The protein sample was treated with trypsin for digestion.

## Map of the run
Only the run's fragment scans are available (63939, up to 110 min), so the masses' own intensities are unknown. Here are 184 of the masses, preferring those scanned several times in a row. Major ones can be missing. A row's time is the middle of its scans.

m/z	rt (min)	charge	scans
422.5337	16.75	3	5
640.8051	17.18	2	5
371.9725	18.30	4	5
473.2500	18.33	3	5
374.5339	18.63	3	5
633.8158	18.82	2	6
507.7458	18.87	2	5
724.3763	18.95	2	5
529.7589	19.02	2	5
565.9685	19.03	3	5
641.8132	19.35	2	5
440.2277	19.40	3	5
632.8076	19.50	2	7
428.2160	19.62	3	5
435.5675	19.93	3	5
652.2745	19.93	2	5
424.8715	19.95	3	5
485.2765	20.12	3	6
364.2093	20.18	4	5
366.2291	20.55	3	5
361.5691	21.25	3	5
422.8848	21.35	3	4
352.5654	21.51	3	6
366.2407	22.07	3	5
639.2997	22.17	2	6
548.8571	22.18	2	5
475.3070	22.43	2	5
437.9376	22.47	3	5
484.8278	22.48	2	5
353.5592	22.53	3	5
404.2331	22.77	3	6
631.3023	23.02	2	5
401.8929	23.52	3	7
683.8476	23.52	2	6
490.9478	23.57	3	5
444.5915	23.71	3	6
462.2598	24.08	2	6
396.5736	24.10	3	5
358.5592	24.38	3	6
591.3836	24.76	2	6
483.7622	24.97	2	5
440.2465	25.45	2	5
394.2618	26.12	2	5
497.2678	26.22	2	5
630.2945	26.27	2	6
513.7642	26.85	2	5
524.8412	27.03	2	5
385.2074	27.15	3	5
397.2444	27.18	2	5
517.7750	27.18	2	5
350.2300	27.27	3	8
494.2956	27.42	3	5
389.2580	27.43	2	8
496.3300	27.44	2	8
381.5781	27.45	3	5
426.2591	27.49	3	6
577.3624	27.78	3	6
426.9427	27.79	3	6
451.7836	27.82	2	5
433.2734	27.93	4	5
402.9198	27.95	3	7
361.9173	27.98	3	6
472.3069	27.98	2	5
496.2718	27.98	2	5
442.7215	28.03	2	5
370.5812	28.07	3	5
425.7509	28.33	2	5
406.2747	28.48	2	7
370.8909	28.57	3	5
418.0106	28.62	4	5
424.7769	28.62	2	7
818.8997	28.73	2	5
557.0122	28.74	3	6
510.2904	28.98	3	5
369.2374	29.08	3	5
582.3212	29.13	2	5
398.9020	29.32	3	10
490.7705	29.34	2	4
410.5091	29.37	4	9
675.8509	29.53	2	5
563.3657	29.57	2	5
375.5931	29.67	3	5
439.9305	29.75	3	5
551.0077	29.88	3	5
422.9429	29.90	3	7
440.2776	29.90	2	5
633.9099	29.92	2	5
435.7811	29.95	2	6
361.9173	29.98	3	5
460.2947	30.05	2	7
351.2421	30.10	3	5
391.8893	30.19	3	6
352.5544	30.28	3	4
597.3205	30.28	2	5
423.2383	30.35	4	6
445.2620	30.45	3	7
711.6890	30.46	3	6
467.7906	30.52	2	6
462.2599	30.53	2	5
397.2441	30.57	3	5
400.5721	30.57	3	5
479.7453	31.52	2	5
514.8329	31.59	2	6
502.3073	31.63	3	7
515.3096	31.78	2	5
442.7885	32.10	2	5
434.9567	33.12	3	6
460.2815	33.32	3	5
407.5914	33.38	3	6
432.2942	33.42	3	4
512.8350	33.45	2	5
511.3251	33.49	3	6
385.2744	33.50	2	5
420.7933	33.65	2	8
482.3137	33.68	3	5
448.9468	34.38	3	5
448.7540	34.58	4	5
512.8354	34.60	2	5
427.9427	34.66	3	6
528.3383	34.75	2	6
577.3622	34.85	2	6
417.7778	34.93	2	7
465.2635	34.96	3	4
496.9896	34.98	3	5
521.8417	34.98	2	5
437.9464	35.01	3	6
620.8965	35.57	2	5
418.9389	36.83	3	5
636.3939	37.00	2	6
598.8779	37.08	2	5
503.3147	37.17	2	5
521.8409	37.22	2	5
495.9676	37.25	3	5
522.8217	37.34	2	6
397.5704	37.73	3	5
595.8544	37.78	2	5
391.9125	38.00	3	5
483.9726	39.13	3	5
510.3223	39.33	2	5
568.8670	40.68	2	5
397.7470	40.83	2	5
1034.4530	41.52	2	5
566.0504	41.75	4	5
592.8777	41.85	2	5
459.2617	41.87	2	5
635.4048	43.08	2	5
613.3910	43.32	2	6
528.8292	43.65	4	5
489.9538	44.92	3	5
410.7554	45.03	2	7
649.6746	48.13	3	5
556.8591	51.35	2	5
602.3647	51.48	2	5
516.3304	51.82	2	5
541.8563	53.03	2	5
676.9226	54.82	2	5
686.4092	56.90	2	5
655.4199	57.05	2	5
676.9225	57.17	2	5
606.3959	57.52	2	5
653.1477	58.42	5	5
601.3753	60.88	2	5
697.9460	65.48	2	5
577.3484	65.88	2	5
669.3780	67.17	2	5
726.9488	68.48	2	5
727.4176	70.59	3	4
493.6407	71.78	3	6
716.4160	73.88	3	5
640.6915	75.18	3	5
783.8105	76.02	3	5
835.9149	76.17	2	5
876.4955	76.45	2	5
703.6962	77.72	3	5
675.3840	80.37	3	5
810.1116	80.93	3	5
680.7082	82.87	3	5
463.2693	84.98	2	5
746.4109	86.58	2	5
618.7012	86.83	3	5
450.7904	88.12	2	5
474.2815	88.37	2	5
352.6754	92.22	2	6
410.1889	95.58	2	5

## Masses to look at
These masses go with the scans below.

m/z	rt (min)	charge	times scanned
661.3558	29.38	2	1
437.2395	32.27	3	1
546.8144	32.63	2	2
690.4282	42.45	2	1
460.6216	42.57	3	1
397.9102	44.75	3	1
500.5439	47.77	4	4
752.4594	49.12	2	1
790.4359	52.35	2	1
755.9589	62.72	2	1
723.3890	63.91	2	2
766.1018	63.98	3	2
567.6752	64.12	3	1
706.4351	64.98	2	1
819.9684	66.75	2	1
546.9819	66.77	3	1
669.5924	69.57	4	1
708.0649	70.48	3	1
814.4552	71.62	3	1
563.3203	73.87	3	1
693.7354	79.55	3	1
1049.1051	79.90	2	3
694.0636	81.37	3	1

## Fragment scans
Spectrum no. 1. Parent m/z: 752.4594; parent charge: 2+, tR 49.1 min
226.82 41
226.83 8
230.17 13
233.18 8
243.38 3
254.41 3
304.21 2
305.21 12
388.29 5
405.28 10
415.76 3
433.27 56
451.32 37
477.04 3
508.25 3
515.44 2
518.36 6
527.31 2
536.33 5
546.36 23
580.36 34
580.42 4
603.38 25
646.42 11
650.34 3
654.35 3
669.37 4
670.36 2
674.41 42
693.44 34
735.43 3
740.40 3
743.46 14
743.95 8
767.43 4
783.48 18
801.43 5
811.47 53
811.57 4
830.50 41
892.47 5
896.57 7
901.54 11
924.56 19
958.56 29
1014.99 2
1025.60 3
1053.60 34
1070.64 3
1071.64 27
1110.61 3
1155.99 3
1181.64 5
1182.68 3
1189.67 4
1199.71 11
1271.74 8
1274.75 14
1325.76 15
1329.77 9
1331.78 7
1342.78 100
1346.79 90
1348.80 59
Explained peaks: 451.32 = y1 +K[TMTpro], 580.36 = y2 +E, 693.44 = y3 +L, 830.50 = y4 +H, 415.76 = y4^2, 901.54 = y5 +A, 958.56 = y6 +G, 1071.64 = y7 +L, 536.33 = y7^2, 433.27 = b1 +[TMTpro]-Q, 546.36 = b2 +L, 603.38 = b3 +G, 674.41 = b4 +A, 811.47 = b5 +H, 924.56 = b6 +L, 1053.60 = b7 +E, 527.31 = b7^2, 405.28 = a1, 518.36 = a2, 646.42 = a4, 783.48 = a5, 896.57 = a6, 1025.60 = a7, 743.46 = p-H2O^2, 743.95 = p-NH3^2, 305.21 = whole tag
Plausible peptides:
1) [TMTpro]-QLGAHLEK[TMTpro], probability 99%

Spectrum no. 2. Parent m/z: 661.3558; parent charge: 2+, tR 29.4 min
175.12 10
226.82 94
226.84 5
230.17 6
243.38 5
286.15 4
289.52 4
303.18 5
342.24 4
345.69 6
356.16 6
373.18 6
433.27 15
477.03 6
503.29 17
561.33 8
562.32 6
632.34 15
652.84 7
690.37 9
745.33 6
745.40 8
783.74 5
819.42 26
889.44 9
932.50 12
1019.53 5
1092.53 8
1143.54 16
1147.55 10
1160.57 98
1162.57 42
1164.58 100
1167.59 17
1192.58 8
Explained peaks: 175.12 = y1 +R, 303.18 = y2 +Q, 503.29 = y4 +LS, 632.34 = y5 +E, 889.44 = y7 +QE, 433.27 = b1 +[TMTpro]-Q, 561.33 = b2 +Q, 690.37 = b3 +E, 819.42 = b4 +E, 932.50 = b5 +L, 1019.53 = b6 +S, 286.15 = y2-NH3, 373.18 = y3-NH3, 652.84 = p-NH3^2
Plausible peptides:
1) [TMTpro]-QQEELSQR, probability 99%

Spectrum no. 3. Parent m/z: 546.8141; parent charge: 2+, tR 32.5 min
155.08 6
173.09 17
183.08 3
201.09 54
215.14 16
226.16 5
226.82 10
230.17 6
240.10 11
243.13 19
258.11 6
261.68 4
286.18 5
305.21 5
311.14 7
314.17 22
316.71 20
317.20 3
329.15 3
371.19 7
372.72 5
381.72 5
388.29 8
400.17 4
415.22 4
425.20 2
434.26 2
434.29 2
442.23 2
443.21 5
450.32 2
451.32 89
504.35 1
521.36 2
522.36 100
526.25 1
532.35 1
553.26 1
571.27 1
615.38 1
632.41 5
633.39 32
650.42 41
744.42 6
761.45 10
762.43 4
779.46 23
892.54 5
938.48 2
Explained peaks: 451.32 = y1 +K[TMTpro], 522.36 = y2 +A, 650.42 = y3 +Q, 779.46 = y4 +E, 892.54 = y5 +L, 201.09 = b2 +AE, 314.17 = b3 +L, 443.21 = b4 +E, 571.27 = b5 +Q, 434.29 = y1-NH3, 504.35 = y2-H2O, 632.41 = y3-H2O, 633.39 = y3-NH3, 761.45 = y4-H2O, 762.43 = y4-NH3, 381.72 = y4-NH3^2, 183.08 = b2-H2O, 425.20 = b4-H2O, 553.26 = b5-H2O, 173.09 = a2, 286.18 = a3, 415.22 = a4, 215.14 = internal-EL-CO, 240.10 = internal-EQ-H2O, 243.13 = internal-EL, 258.11 = internal-EQ, 311.14 = internal-EQA-H2O, 329.15 = internal-EQA, 371.19 = internal-LEQ, 442.23 = internal-LEQA, 305.21 = whole tag
Plausible peptides:
1) AELEQAK[TMTpro], probability 99%

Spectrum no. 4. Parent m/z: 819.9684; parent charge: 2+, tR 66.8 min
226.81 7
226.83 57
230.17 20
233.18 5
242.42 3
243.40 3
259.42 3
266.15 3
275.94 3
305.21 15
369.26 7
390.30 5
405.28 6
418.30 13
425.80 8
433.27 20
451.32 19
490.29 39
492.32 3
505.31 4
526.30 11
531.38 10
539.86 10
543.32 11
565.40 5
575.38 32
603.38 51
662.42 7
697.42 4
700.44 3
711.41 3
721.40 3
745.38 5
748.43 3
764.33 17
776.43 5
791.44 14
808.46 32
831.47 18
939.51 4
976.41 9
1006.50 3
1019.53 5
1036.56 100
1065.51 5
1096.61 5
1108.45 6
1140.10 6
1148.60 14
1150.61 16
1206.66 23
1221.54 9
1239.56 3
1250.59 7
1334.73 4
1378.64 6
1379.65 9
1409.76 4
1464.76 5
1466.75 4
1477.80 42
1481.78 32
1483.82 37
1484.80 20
Explained peaks: 543.32 = y5, 711.41 = y7 +PA, 808.46 = y8 +P, 939.51 = y9 +M, 1036.56 = y10 +P, 1206.66 = y12 +GI, 433.27 = b1 +[TMTpro]-Q, 490.29 = b2 +G, 603.38 = b3 +I, 700.44 = b4 +P, 831.47 = b5 +M, 1096.61 = b8 +PPA, 526.30 = y5-NH3, 791.44 = y8-NH3, 1019.53 = y10-NH3, 405.28 = a1, 575.38 = a3, 266.15 = internal-PPA, 305.21 = whole tag
Plausible peptides:
1) [TMTpro]-QGIPMPPAPGITR, probability 99%

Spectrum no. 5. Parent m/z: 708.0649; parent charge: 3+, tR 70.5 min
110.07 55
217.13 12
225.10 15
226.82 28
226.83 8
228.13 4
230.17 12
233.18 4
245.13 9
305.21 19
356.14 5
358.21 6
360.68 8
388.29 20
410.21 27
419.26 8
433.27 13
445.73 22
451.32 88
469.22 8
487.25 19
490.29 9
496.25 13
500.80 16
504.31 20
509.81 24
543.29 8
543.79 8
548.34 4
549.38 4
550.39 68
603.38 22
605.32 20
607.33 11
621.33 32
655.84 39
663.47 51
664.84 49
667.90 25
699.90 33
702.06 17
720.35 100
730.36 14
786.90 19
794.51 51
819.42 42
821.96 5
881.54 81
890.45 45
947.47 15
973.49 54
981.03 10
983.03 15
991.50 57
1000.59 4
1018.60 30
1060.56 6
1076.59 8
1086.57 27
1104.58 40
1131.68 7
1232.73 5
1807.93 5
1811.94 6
Explained peaks: 451.32 = y1 +K[TMTpro], 550.39 = y2 +V, 663.47 = y3 +L, 794.51 = y4 +M, 881.54 = y5 +S, 1018.60 = y6 +H, 509.81 = y6^2, 1131.68 = y7 +L, 1232.73 = y8 +T, 419.26 = b1 +[TMTpro]-N, 490.29 = b2 +A, 605.32 = b3 +D, 720.35 = b4 +D, 819.42 = b5 +V, 890.45 = b6 +A, 991.50 = b7 +T, 1104.58 = b8 +L, 621.33 = b9^2 +H, 664.84 = b10^2 +S, 730.36 = b11^2 +M, 786.90 = b12^2 +L, 1000.59 = y6-H2O, 500.80 = y6-H2O^2, 973.49 = b7-H2O, 1086.57 = b8-H2O, 655.84 = b10-H2O^2, 1076.59 = a8, 702.06 = p-H2O^3, 225.10 = internal-HS, 356.14 = internal-HSM, 469.22 = internal-LHSM, 110.07 = imm. H, 305.21 = whole tag
Plausible peptides:
1) [TMTpro]-NADDVATLHSMLVK[TMTpro], probability 99%

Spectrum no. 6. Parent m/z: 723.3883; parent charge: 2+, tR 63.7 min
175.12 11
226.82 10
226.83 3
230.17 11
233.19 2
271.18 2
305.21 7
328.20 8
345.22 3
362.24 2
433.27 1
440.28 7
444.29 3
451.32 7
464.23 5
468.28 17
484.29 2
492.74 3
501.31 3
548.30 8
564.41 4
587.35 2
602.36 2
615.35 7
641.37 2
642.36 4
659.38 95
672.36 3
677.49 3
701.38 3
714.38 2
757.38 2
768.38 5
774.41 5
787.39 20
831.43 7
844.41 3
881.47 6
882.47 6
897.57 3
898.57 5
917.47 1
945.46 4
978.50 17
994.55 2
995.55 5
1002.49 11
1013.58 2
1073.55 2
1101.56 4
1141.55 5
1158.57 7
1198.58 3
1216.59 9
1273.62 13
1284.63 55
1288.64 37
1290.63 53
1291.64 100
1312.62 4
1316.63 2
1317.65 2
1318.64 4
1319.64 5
Explained peaks: 175.12 = y1 +R, 345.22 = y3 +GL, 444.29 = y4 +V, 501.31 = y5 +G, 602.36 = y6 +T, 659.38 = y7 +G, 774.41 = y8 +D, 831.43 = y9 +G, 978.50 = y10 +F, 468.28 = b1 +[TMTpro]-Y, 615.35 = b2 +F, 672.36 = b3 +G, 787.39 = b4 +D, 844.41 = b5 +G, 945.46 = b6 +T, 1002.49 = b7 +G, 1101.56 = b8 +V, 1158.57 = b9 +G, 271.18 = y2-NH3, 328.20 = y3-NH3, 484.29 = y5-NH3, 641.37 = y7-H2O, 642.36 = y7-NH3, 757.38 = y8-NH3, 440.28 = a1, 587.35 = a2, 917.47 = a6, 1073.55 = a8, 714.38 = p-H2O^2, 305.21 = whole tag
Plausible peptides:
1) [TMTpro]-YFGDGTGVGLR, probability 99%
Apparently also in the isolation window: [TMTpro]-GADGYLLK[TMTpro] (2+), giving 433.27 = b2, 451.32 = y1, 548.30 = b3, 564.41 = y2, 677.49 = y3, 768.38 = b5, 881.47 = b6, 897.57 = y5, 994.55 = b7

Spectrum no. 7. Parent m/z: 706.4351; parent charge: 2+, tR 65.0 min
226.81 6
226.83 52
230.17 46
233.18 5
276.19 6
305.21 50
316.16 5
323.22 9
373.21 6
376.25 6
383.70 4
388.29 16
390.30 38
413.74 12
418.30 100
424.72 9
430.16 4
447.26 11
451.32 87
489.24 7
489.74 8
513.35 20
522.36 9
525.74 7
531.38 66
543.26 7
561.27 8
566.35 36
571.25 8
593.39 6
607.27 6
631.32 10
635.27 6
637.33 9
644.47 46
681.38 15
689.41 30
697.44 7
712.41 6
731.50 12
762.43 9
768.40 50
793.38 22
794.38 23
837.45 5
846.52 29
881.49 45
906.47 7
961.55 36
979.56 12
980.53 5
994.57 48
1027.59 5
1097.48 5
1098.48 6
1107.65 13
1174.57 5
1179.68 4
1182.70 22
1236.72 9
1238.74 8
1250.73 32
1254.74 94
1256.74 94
Explained peaks: 451.32 = y1 +K[TMTpro], 566.35 = y2 +D, 681.38 = y3 +D, 768.40 = y4 +S, 881.49 = y5 +L, 994.57 = y6 +I, 418.30 = b1 +[TMTpro]-I, 531.38 = b2 +I, 644.47 = b3 +L, 731.50 = b4 +S, 846.52 = b5 +D, 961.55 = b6 +D, 390.30 = a1, 305.21 = whole tag
Plausible peptides:
1) [TMTpro]-IILSDDK[TMTpro], probability 99%

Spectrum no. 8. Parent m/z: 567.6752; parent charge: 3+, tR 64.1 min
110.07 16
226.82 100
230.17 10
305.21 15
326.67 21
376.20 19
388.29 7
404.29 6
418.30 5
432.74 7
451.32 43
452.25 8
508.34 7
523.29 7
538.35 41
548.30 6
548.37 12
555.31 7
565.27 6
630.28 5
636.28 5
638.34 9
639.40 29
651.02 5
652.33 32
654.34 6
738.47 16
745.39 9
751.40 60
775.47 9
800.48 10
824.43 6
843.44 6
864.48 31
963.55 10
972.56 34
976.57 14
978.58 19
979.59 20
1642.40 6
Explained peaks: 451.32 = y1 +K[TMTpro], 538.35 = y2 +S, 639.40 = y3 +T, 738.47 = y4 +V, 452.25 = b1 +[TMTpro]-M[Oxidation], 523.29 = b2 +A, 652.33 = b3 +E, 751.40 = b4 +V, 864.48 = b5 +L, 963.55 = b6 +V, 800.48 = b5-CH4SO, 305.21 = whole tag
Plausible peptides:
1) [TMTpro]-M[Oxidation]AEVLVVTSK[TMTpro], probability 99%

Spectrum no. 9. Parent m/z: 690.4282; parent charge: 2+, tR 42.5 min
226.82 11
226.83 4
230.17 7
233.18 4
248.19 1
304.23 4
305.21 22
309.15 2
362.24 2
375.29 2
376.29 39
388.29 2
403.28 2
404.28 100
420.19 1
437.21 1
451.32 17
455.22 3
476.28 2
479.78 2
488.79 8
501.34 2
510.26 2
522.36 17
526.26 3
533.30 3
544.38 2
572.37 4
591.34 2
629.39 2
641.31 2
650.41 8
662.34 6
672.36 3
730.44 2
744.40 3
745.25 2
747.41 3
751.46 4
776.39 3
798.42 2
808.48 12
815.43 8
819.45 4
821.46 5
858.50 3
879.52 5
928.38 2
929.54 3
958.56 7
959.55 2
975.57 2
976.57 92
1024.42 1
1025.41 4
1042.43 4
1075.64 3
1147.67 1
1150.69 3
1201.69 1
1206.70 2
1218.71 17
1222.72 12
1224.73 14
Explained peaks: 451.32 = y1 +K[TMTpro], 522.36 = y2 +A, 650.41 = y3 +Q, 751.46 = y4 +T, 808.48 = y5 +G, 879.52 = y6 +A, 976.57 = y7 +P, 488.79 = y7^2, 404.28 = b1 +[TMTpro]-V, 501.34 = b2 +P, 572.37 = b3 +A, 629.39 = b4 +G, 730.44 = b5 +T, 858.50 = b6 +Q, 929.54 = b7 +A, 958.56 = y7-H2O, 959.55 = y7-NH3, 479.78 = y7-H2O^2, 376.29 = a1, 544.38 = a3, 455.22 = internal-PAGTQ, 526.26 = internal-PAGTQA, 305.21 = whole tag
Plausible peptides:
1) [TMTpro]-VPAGTQAK[TMTpro], probability 99%

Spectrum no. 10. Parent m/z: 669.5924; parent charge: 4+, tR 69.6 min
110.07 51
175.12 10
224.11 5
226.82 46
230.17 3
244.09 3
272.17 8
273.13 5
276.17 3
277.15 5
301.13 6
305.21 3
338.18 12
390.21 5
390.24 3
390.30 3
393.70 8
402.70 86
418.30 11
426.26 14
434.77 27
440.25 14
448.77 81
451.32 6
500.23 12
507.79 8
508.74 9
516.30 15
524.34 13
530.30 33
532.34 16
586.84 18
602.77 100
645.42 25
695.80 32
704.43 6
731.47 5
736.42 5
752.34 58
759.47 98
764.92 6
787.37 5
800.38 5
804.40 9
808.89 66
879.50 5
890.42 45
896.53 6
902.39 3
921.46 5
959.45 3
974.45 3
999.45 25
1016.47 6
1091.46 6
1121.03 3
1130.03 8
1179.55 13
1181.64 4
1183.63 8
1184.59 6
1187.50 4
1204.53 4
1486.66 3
Explained peaks: 175.12 = y1 +R, 276.17 = y2 +T, 390.21 = y3 +N, 338.18 = y5^2 +RE, 804.40 = y6 +E, 402.70 = y6^2, 1016.47 = y8 +PD, 508.74 = y8^2, 1204.53 = y10 +GM, 602.77 = y10^2, 695.80 = y12^2 +AD, 752.34 = y13^2 +L, 808.89 = y14^2 +L, 890.42 = y15^2 +Y, 418.30 = b1 +[TMTpro]-I, 532.34 = b3 +GG, 645.42 = b4 +L, 759.47 = b5 +N, 896.53 = b6 +H, 448.77 = b6^2, 530.30 = b7^2 +Y, 586.84 = b8^2 +L, 736.42 = b11^2 +LAD, 764.92 = b12^2 +G, 787.37 = y6-NH3, 393.70 = y6-H2O^2, 902.39 = y7-NH3, 999.45 = y8-NH3, 500.23 = y8-NH3^2, 1187.50 = y10-NH3, 1486.66 = y13-NH3, 800.38 = y14-NH3^2, 1121.03 = y20-NH3^2, 879.50 = b6-NH3, 440.25 = b6-NH3^2, 390.30 = a1, 731.47 = a5, 244.09 = internal-EN, 273.13 = internal-HY-CO, 277.15 = internal-YL, 301.13 = internal-HY, 390.24 = internal-YLL, 110.07 = imm. H, 305.21 = whole tag
Plausible peptides:
1) [TMTpro]-IGGLNHYLLADGMPDERENTR, probability 99%

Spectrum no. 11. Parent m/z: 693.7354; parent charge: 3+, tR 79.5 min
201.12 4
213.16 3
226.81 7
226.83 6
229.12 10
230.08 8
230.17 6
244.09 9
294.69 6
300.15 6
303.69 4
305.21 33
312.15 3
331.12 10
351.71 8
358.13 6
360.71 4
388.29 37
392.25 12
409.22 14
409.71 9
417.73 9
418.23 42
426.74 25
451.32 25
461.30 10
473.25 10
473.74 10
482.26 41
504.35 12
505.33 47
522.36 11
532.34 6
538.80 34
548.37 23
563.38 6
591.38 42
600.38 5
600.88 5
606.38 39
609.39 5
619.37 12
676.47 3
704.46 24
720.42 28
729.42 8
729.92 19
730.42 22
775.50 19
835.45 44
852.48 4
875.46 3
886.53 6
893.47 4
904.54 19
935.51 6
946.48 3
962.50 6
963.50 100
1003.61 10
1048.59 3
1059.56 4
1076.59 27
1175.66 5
Explained peaks: 451.32 = y1 +K[TMTpro], 522.36 = y2 +A, 591.38 = y3 +S[Dehydrated], 704.46 = y4 +L, 775.50 = y5 +A, 904.54 = y6 +E, 1003.61 = y7 +V, 392.25 = b1 +[TMTpro]-S, 505.33 = b2 +L, 606.38 = b3 +T, 720.42 = b4 +N, 835.45 = b5 +D, 963.50 = b6 +Q, 1076.59 = b7 +I, 1175.66 = b8 +V, 504.35 = y2-H2O, 886.53 = y6-H2O, 946.48 = b6-NH3, 1059.56 = b7-NH3, 935.51 = a6, 1048.59 = a7, 201.12 = internal-VE-CO, 213.16 = internal-IV, 229.12 = internal-VE, 230.08 = internal-ND, 244.09 = internal-DQ, 300.15 = internal-VEA, 331.12 = internal-TND, 358.13 = internal-NDQ, 305.21 = whole tag
Plausible peptides:
1) [TMTpro]-SLTNDQIVEALS[Dehydrated]AK[TMTpro], probability 90%

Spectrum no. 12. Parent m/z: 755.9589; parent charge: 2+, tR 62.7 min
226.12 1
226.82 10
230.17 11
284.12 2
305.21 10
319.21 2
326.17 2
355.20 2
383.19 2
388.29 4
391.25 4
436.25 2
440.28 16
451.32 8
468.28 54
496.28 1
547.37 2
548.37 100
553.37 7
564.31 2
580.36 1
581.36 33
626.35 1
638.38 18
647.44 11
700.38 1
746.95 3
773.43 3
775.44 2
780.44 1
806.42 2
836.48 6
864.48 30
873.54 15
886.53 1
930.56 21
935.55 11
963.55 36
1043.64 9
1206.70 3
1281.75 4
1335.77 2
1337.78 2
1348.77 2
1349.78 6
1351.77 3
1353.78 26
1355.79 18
Explained peaks: 451.32 = y1 +K[TMTpro], 548.37 = y2 +P, 647.44 = y3 +V, 873.54 = y5 +PE, 930.56 = y6 +G, 1043.64 = y7 +I, 468.28 = b1 +[TMTpro]-Y, 581.36 = b2 +I, 638.38 = b3 +G, 864.48 = b5 +PE, 963.55 = b6 +V, 440.28 = a1, 553.37 = a2, 836.48 = a5, 935.55 = a6, 746.95 = p-H2O^2, 284.12 = internal-GPE, 326.17 = internal-PEV, 383.19 = internal-GPEV, 305.21 = whole tag
Plausible peptides:
1) [TMTpro]-YIGPEVPK[TMTpro], probability 95%

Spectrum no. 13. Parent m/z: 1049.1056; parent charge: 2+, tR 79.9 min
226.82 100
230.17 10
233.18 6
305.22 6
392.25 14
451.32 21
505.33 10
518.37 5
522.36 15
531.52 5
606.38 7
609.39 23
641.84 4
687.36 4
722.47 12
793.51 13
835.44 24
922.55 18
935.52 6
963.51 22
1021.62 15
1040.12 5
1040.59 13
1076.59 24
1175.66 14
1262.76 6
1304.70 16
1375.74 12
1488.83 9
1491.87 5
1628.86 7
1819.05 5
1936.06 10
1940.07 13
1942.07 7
Against scan 11, the neutral mass is about 18.01 Da heavier. Shared peaks include that scan's b2, b3, b5, b6, b7, b8, y1 and y2. Shifted by that mass: that scan's y3 to 609.39, y4 to 722.47, y5 to 793.51, y6 to 922.55, y7 to 1021.62.
Explained peaks: 451.32 = y1 +K[TMTpro], 522.36 = y2 +A, 609.39 = y3 +S, 722.47 = y4 +L, 793.51 = y5 +A, 922.55 = y6 +E, 1021.62 = y7 +V, 1262.76 = y9 +QI, 392.25 = b1 +[TMTpro]-S, 505.33 = b2 +L, 606.38 = b3 +T, 835.44 = b5 +ND, 963.51 = b6 +Q, 1076.59 = b7 +I, 1175.66 = b8 +V, 1304.70 = b9 +E, 1375.74 = b10 +A, 1488.83 = b11 +L, 1040.59 = p-NH3^2, 305.22 = whole tag
Plausible peptides:
1) [TMTpro]-SLTNDQIVEALSAK[TMTpro], probability 99%

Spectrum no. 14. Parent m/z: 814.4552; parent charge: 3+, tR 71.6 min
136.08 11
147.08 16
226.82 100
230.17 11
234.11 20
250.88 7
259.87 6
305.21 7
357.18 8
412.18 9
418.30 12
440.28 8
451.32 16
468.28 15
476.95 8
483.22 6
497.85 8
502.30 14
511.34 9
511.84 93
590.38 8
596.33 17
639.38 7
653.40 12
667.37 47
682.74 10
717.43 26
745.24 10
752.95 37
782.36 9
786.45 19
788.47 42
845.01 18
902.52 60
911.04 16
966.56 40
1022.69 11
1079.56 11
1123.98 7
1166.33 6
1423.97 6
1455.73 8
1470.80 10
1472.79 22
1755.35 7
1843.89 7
Explained peaks: 147.08 = y1 +Q, 234.11 = y2 +S, 590.38 = b3 +[TMTpro]-ATL, 1022.69 = b4 +K[TMTpro], 511.84 = b4^2, 653.40 = b7^2 +PEG, 717.43 = b8^2 +Q, 752.95 = b9^2 +A, 788.47 = b10^2 +A, 845.01 = b11^2 +L, 902.52 = b12^2 +D, 966.56 = b13^2 +Q, 357.18 = internal-LDQ, 412.18 = internal-PEGQ, 136.08 = imm. Y, 305.21 = whole tag
Plausible peptides:
1) [TMTpro]-ATLK[TMTpro]PEGQAALDQLYSQ, probability 99%

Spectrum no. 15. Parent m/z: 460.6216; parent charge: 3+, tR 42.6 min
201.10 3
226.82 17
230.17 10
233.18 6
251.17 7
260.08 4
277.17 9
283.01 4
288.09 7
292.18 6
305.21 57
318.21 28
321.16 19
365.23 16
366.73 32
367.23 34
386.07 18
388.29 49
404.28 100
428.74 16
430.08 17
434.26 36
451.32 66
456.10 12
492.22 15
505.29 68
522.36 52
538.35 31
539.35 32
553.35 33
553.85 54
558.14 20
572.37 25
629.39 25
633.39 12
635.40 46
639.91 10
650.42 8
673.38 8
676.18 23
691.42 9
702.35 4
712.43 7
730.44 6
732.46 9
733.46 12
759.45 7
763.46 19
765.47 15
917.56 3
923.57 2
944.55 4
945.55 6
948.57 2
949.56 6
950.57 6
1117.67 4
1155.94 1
Same neutral mass as scan 9, at another charge and at about the same time. Recurring here: scan 9's b1, b3, b4, b5, y1, y2 and y3.
Explained peaks: 451.32 = y1 +K[TMTpro], 522.36 = y2 +A, 650.42 = y3 +Q, 404.28 = b1 +[TMTpro]-V, 572.37 = b3 +PA, 629.39 = b4 +G, 730.44 = b5 +T, 633.39 = y3-NH3, 367.23 = y4-H2O^2, 712.43 = b5-H2O, 305.21 = whole tag
Plausible peptides:
1) [TMTpro]-VPAGTQAK[TMTpro], probability 99%

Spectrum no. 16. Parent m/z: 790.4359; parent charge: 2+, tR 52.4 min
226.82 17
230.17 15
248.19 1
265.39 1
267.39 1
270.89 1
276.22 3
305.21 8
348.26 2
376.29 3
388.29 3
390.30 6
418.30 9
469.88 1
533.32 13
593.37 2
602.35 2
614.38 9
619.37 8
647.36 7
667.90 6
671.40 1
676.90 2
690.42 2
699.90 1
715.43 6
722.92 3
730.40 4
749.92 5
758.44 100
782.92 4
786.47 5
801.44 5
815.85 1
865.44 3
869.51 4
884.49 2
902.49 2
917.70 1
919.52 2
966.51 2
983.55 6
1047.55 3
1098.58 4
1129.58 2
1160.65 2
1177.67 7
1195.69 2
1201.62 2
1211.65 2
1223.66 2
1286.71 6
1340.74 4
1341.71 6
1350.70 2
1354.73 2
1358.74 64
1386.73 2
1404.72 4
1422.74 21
Explained peaks: 614.38 = y2 +K[TMTpro]Y, 715.43 = y3 +T, 786.47 = y4 +A, 1047.55 = y6 +NM[Oxidation], 418.30 = b1 +[TMTpro]-L, 533.32 = b2 +D, 647.36 = b3 +N, 865.44 = b5 +M[Oxidation]A, 699.90 = b7^2 +TK[TMTpro], 869.51 = y5-CH4SO, 983.55 = y6-CH4SO, 1098.58 = y7-CH4SO, 730.40 = b4-CH4SO, 801.44 = b5-CH4SO, 902.49 = b6-CH4SO, 390.30 = a1, 619.37 = a3, 758.44 = p-CH4SO^2, 305.21 = whole tag
Plausible peptides:
1) [TMTpro]-LDNM[Oxidation]ATK[TMTpro]Y, probability 99%

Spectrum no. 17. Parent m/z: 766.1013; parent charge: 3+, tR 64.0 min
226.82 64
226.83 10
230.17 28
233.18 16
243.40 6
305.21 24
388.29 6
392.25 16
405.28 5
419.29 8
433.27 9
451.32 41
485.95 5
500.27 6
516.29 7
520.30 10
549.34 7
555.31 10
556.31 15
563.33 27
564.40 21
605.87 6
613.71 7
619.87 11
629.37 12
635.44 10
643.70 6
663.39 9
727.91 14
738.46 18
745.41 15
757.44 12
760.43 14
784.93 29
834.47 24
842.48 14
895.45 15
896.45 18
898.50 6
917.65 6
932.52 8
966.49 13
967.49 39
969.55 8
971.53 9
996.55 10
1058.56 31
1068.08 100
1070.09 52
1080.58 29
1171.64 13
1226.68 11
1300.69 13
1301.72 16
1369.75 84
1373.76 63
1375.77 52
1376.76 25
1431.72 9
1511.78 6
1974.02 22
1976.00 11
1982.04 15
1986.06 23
Explained peaks: 516.29 = y4, 629.37 = y5 +I, 842.48 = y7 +NV, 971.53 = y8 +E, 1058.56 = y9 +S, 1171.64 = y10 +I, 1300.69 = y11 +E, 1431.72 = y12 +M, 932.52 = y13^2 +K[TMTpro], 433.27 = b1 +[TMTpro]-Q, 563.33 = b4^2 +K[TMTpro]ME, 619.87 = b5^2 +I, 663.39 = b6^2 +S, 727.91 = b7^2 +E, 784.93 = b8^2 +N, 834.47 = b9^2 +V, 405.28 = a1, 760.43 = p-NH3^3, 305.21 = whole tag
Plausible peptides:
1) [TMTpro]-QK[TMTpro]MEISENVINQVR, probability 99%

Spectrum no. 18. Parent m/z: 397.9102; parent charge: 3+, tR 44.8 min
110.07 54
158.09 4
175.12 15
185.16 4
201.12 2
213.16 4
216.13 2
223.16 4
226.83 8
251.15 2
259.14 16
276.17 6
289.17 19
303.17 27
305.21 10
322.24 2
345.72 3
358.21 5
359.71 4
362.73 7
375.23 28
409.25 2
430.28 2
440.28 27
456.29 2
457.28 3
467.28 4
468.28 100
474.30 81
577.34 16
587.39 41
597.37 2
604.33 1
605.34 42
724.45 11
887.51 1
Explained peaks: 175.12 = y1 +R, 276.17 = y2 +T, 375.23 = y3 +V, 474.30 = y4 +V, 587.39 = y5 +I, 724.45 = y6 +H, 362.73 = y6^2, 468.28 = b1 +[TMTpro]-Y, 605.34 = b2 +H, 303.17 = b2^2, 359.71 = b3^2 +I, 409.25 = b4^2 +V, 158.09 = y1-NH3, 259.14 = y2-NH3, 358.21 = y3-NH3, 456.29 = y4-H2O, 457.28 = y4-NH3, 440.28 = a1, 577.34 = a2, 185.16 = internal-IV-CO, 201.12 = internal-VT, 213.16 = internal-IV, 223.16 = internal-HI-CO, 251.15 = internal-HI, 110.07 = imm. H, 305.21 = whole tag
Plausible peptides:
1) [TMTpro]-YHIVVTR, probability 99%

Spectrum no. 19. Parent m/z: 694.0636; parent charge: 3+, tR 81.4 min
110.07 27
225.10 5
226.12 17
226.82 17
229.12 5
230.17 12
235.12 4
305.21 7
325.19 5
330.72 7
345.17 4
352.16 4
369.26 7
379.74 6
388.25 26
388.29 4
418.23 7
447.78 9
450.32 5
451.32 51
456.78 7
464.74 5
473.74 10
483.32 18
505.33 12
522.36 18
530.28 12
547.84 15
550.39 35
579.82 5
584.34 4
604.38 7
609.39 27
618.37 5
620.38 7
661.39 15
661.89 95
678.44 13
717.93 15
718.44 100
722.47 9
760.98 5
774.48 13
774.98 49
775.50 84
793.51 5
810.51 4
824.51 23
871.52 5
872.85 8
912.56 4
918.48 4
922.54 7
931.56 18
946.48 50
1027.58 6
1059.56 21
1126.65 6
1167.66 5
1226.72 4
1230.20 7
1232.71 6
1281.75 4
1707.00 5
Relative to scan 13, the neutral mass is about 17.03 Da lighter. Recurring here: that scan's b2, y1, y2, y3, y4, y5 and y6. Moved by the same mass: that scan's b6 to 946.48, b7 to 1059.56.
Explained peaks: 451.32 = y1 +K[TMTpro], 522.36 = y2 +A, 609.39 = y3 +S, 722.47 = y4 +L, 793.51 = y5 +A, 922.54 = y6 +E, 505.33 = b2 +[TMTpro]-SL, 946.48 = b6, 1059.56 = b7 +I, 775.50 = y5-H2O, 388.25 = y5-H2O^2, 918.48 = a6, 305.21 = whole tag
Plausible peptides:
1) [TMTpro]-SLTNDQ[Ammonia-loss]IVEALSAK[TMTpro], probability 65%
2) [TMTpro]-SLTN[Ammonia-loss]DQIVEALSAK[TMTpro], probability 10%
Localization is not certain.

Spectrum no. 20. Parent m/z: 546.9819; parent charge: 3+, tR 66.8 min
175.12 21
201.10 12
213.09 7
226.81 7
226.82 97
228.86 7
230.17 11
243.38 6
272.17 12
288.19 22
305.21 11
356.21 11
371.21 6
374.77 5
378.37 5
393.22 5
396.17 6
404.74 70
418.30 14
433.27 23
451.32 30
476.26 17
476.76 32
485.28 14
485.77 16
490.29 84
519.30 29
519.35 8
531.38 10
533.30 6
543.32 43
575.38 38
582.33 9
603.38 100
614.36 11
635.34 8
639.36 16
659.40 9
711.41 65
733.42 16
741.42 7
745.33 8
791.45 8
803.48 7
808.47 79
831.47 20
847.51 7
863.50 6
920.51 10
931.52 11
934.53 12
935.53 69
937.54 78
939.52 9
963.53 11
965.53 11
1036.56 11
The same neutral mass as scan 4, in a different charge state and at about the same time. Recurring here: that scan's b1, b2, b3, b5, y5, y7, y8 and y10.
Explained peaks: 175.12 = y1 +R, 543.32 = y5, 272.17 = y5^2, 614.36 = y6 +A, 711.41 = y7 +P, 356.21 = y7^2, 808.47 = y8 +P, 404.74 = y8^2, 1036.56 = y10 +PM, 433.27 = b1 +[TMTpro]-Q, 490.29 = b2 +G, 603.38 = b3 +I, 831.47 = b5 +PM, 791.45 = y8-NH3, 575.38 = a3, 803.48 = a5, 305.21 = whole tag
Plausible peptides:
1) [TMTpro]-QGIPMPPAPGITR, probability 99%

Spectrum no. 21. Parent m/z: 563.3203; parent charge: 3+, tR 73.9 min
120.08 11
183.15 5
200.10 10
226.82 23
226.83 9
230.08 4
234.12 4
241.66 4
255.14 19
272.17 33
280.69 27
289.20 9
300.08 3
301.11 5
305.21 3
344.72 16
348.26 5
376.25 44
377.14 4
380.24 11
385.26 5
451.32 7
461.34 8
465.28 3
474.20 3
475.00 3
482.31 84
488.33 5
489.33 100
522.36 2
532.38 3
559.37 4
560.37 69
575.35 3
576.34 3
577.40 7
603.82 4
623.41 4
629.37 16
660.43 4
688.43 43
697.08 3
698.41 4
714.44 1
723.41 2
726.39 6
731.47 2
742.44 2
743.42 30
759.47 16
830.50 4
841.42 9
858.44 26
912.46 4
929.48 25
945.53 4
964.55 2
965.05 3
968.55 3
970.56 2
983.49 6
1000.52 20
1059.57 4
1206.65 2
Explained peaks: 272.17 = y2 +PR, 385.26 = y3 +I, 482.31 = y4 +P, 241.66 = y4^2, 629.37 = y5 +F, 743.42 = y6 +N, 858.44 = y7 +D, 929.48 = y8 +A, 1000.52 = y9 +A, 376.25 = b1 +[TMTpro]-A, 489.33 = b2 +I, 560.37 = b3 +A, 688.43 = b4 +Q, 759.47 = b5 +A, 830.50 = b6 +A, 945.53 = b7 +D, 1059.57 = b8 +N, 255.14 = y2-NH3, 465.28 = y4-NH3, 726.39 = y6-NH3, 841.42 = y7-NH3, 912.46 = y8-NH3, 983.49 = y9-NH3, 742.44 = b5-NH3, 348.26 = a1, 461.34 = a2, 532.38 = a3, 660.43 = a4, 731.47 = a5, 200.10 = internal-AQ, 230.08 = internal-DN, 301.11 = internal-ADN, 377.14 = internal-DNF, 474.20 = internal-DNFP, 120.08 = imm. F, 305.21 = whole tag
Plausible peptides:
1) [TMTpro]-AIAQAADNFPIPR, probability 99%

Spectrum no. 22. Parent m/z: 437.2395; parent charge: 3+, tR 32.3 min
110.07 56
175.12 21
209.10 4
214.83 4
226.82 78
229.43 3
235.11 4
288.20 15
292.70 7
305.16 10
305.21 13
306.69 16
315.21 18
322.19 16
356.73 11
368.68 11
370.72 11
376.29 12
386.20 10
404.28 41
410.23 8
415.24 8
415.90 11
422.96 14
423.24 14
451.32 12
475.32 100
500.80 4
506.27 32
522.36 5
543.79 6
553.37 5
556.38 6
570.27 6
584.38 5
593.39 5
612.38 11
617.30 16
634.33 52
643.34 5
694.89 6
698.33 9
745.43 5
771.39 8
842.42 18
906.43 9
Explained peaks: 175.12 = y1 +R, 322.19 = y2 +F, 423.24 = y3 +T, 570.27 = y4 +M[Oxidation], 698.33 = y5 +Q, 906.43 = y7 +AH, 404.28 = b1 +[TMTpro]-V, 475.32 = b2 +A, 612.38 = b3 +H, 306.69 = b3^2, 370.72 = b4^2 +Q, 305.16 = y2-NH3, 506.27 = y4-CH4SO, 634.33 = y5-CH4SO, 771.39 = y6-CH4SO, 842.42 = y7-CH4SO, 376.29 = a1, 584.38 = a3, 415.90 = p-CH4SO^3, 209.10 = internal-AH, 110.07 = imm. H, 305.21 = whole tag
Plausible peptides:
1) [TMTpro]-VAHQM[Oxidation]TFR, probability 99%

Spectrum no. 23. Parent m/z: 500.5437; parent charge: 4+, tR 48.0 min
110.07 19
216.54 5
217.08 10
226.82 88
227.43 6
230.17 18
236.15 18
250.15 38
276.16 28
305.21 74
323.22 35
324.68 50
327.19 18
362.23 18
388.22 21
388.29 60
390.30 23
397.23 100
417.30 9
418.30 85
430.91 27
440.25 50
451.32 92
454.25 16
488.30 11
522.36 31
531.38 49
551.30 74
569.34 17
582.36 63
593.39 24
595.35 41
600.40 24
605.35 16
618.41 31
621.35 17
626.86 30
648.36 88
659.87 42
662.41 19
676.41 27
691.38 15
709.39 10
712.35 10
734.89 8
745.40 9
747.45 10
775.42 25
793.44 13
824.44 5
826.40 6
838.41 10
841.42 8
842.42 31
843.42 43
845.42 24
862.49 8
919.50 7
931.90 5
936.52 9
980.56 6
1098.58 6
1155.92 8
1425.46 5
Explained peaks: 454.25 = y4, 551.30 = y5 +P, 276.16 = y5^2, 648.36 = y6 +P, 324.68 = y6^2, 569.34 = y8^2 +GK[TMTpro], 626.86 = y9^2 +N[Deamidated], 691.38 = y10^2 +E, 734.89 = y11^2 +S, 418.30 = b1 +[TMTpro]-I, 531.38 = b2 +L, 618.41 = b3 +S, 747.45 = b4 +E, 862.49 = b5 +N[Deamidated], 919.50 = b6 +G, 676.41 = b7^2 +K[TMTpro], 600.40 = b3-H2O, 390.30 = a1, 605.35 = internal-N[Deamidated]GK[TMTpro], 110.07 = imm. H, 305.21 = whole tag
Plausible peptides:
1) [TMTpro]-ILSEN[Deamidated]GK[TMTpro]PPAAHR, probability 99%

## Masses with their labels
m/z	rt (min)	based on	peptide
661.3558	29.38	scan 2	[TMTpro]-QQEELSQR
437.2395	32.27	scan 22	[TMTpro]-VAHQM[Oxidation]TFR
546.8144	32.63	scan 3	AELEQAK[TMTpro]
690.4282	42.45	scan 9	[TMTpro]-VPAGTQAK[TMTpro]
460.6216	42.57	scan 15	[TMTpro]-VPAGTQAK[TMTpro]
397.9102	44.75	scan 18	[TMTpro]-YHIVVTR
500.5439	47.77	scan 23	[TMTpro]-ILSEN[Deamidated]GK[TMTpro]PPAAHR
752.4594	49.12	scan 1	[TMTpro]-QLGAHLEK[TMTpro]
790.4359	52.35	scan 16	[TMTpro]-LDNM[Oxidation]ATK[TMTpro]Y
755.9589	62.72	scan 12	[TMTpro]-YIGPEVPK[TMTpro]
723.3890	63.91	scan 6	[TMTpro]-YFGDGTGVGLR
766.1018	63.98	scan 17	[TMTpro]-QK[TMTpro]MEISENVINQVR
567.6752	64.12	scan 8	[TMTpro]-M[Oxidation]AEVLVVTSK[TMTpro]
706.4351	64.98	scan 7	[TMTpro]-IILSDDK[TMTpro]
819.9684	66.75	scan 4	[TMTpro]-QGIPMPPAPGITR
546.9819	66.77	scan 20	[TMTpro]-QGIPMPPAPGITR
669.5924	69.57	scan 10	[TMTpro]-IGGLNHYLLADGMPDERENTR
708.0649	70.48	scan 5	[TMTpro]-NADDVATLHSMLVK[TMTpro]
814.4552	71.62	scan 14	[TMTpro]-ATLK[TMTpro]PEGQAALDQLYSQ
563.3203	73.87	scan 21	[TMTpro]-AIAQAADNFPIPR
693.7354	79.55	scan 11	[TMTpro]-SLTNDQIVEALS[Dehydrated]AK[TMTpro]
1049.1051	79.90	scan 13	[TMTpro]-SLTNDQIVEALSAK[TMTpro]
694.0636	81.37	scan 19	[TMTpro]-SLTNDQ[Ammonia-loss]IVEALSAK[TMTpro] (uncertain)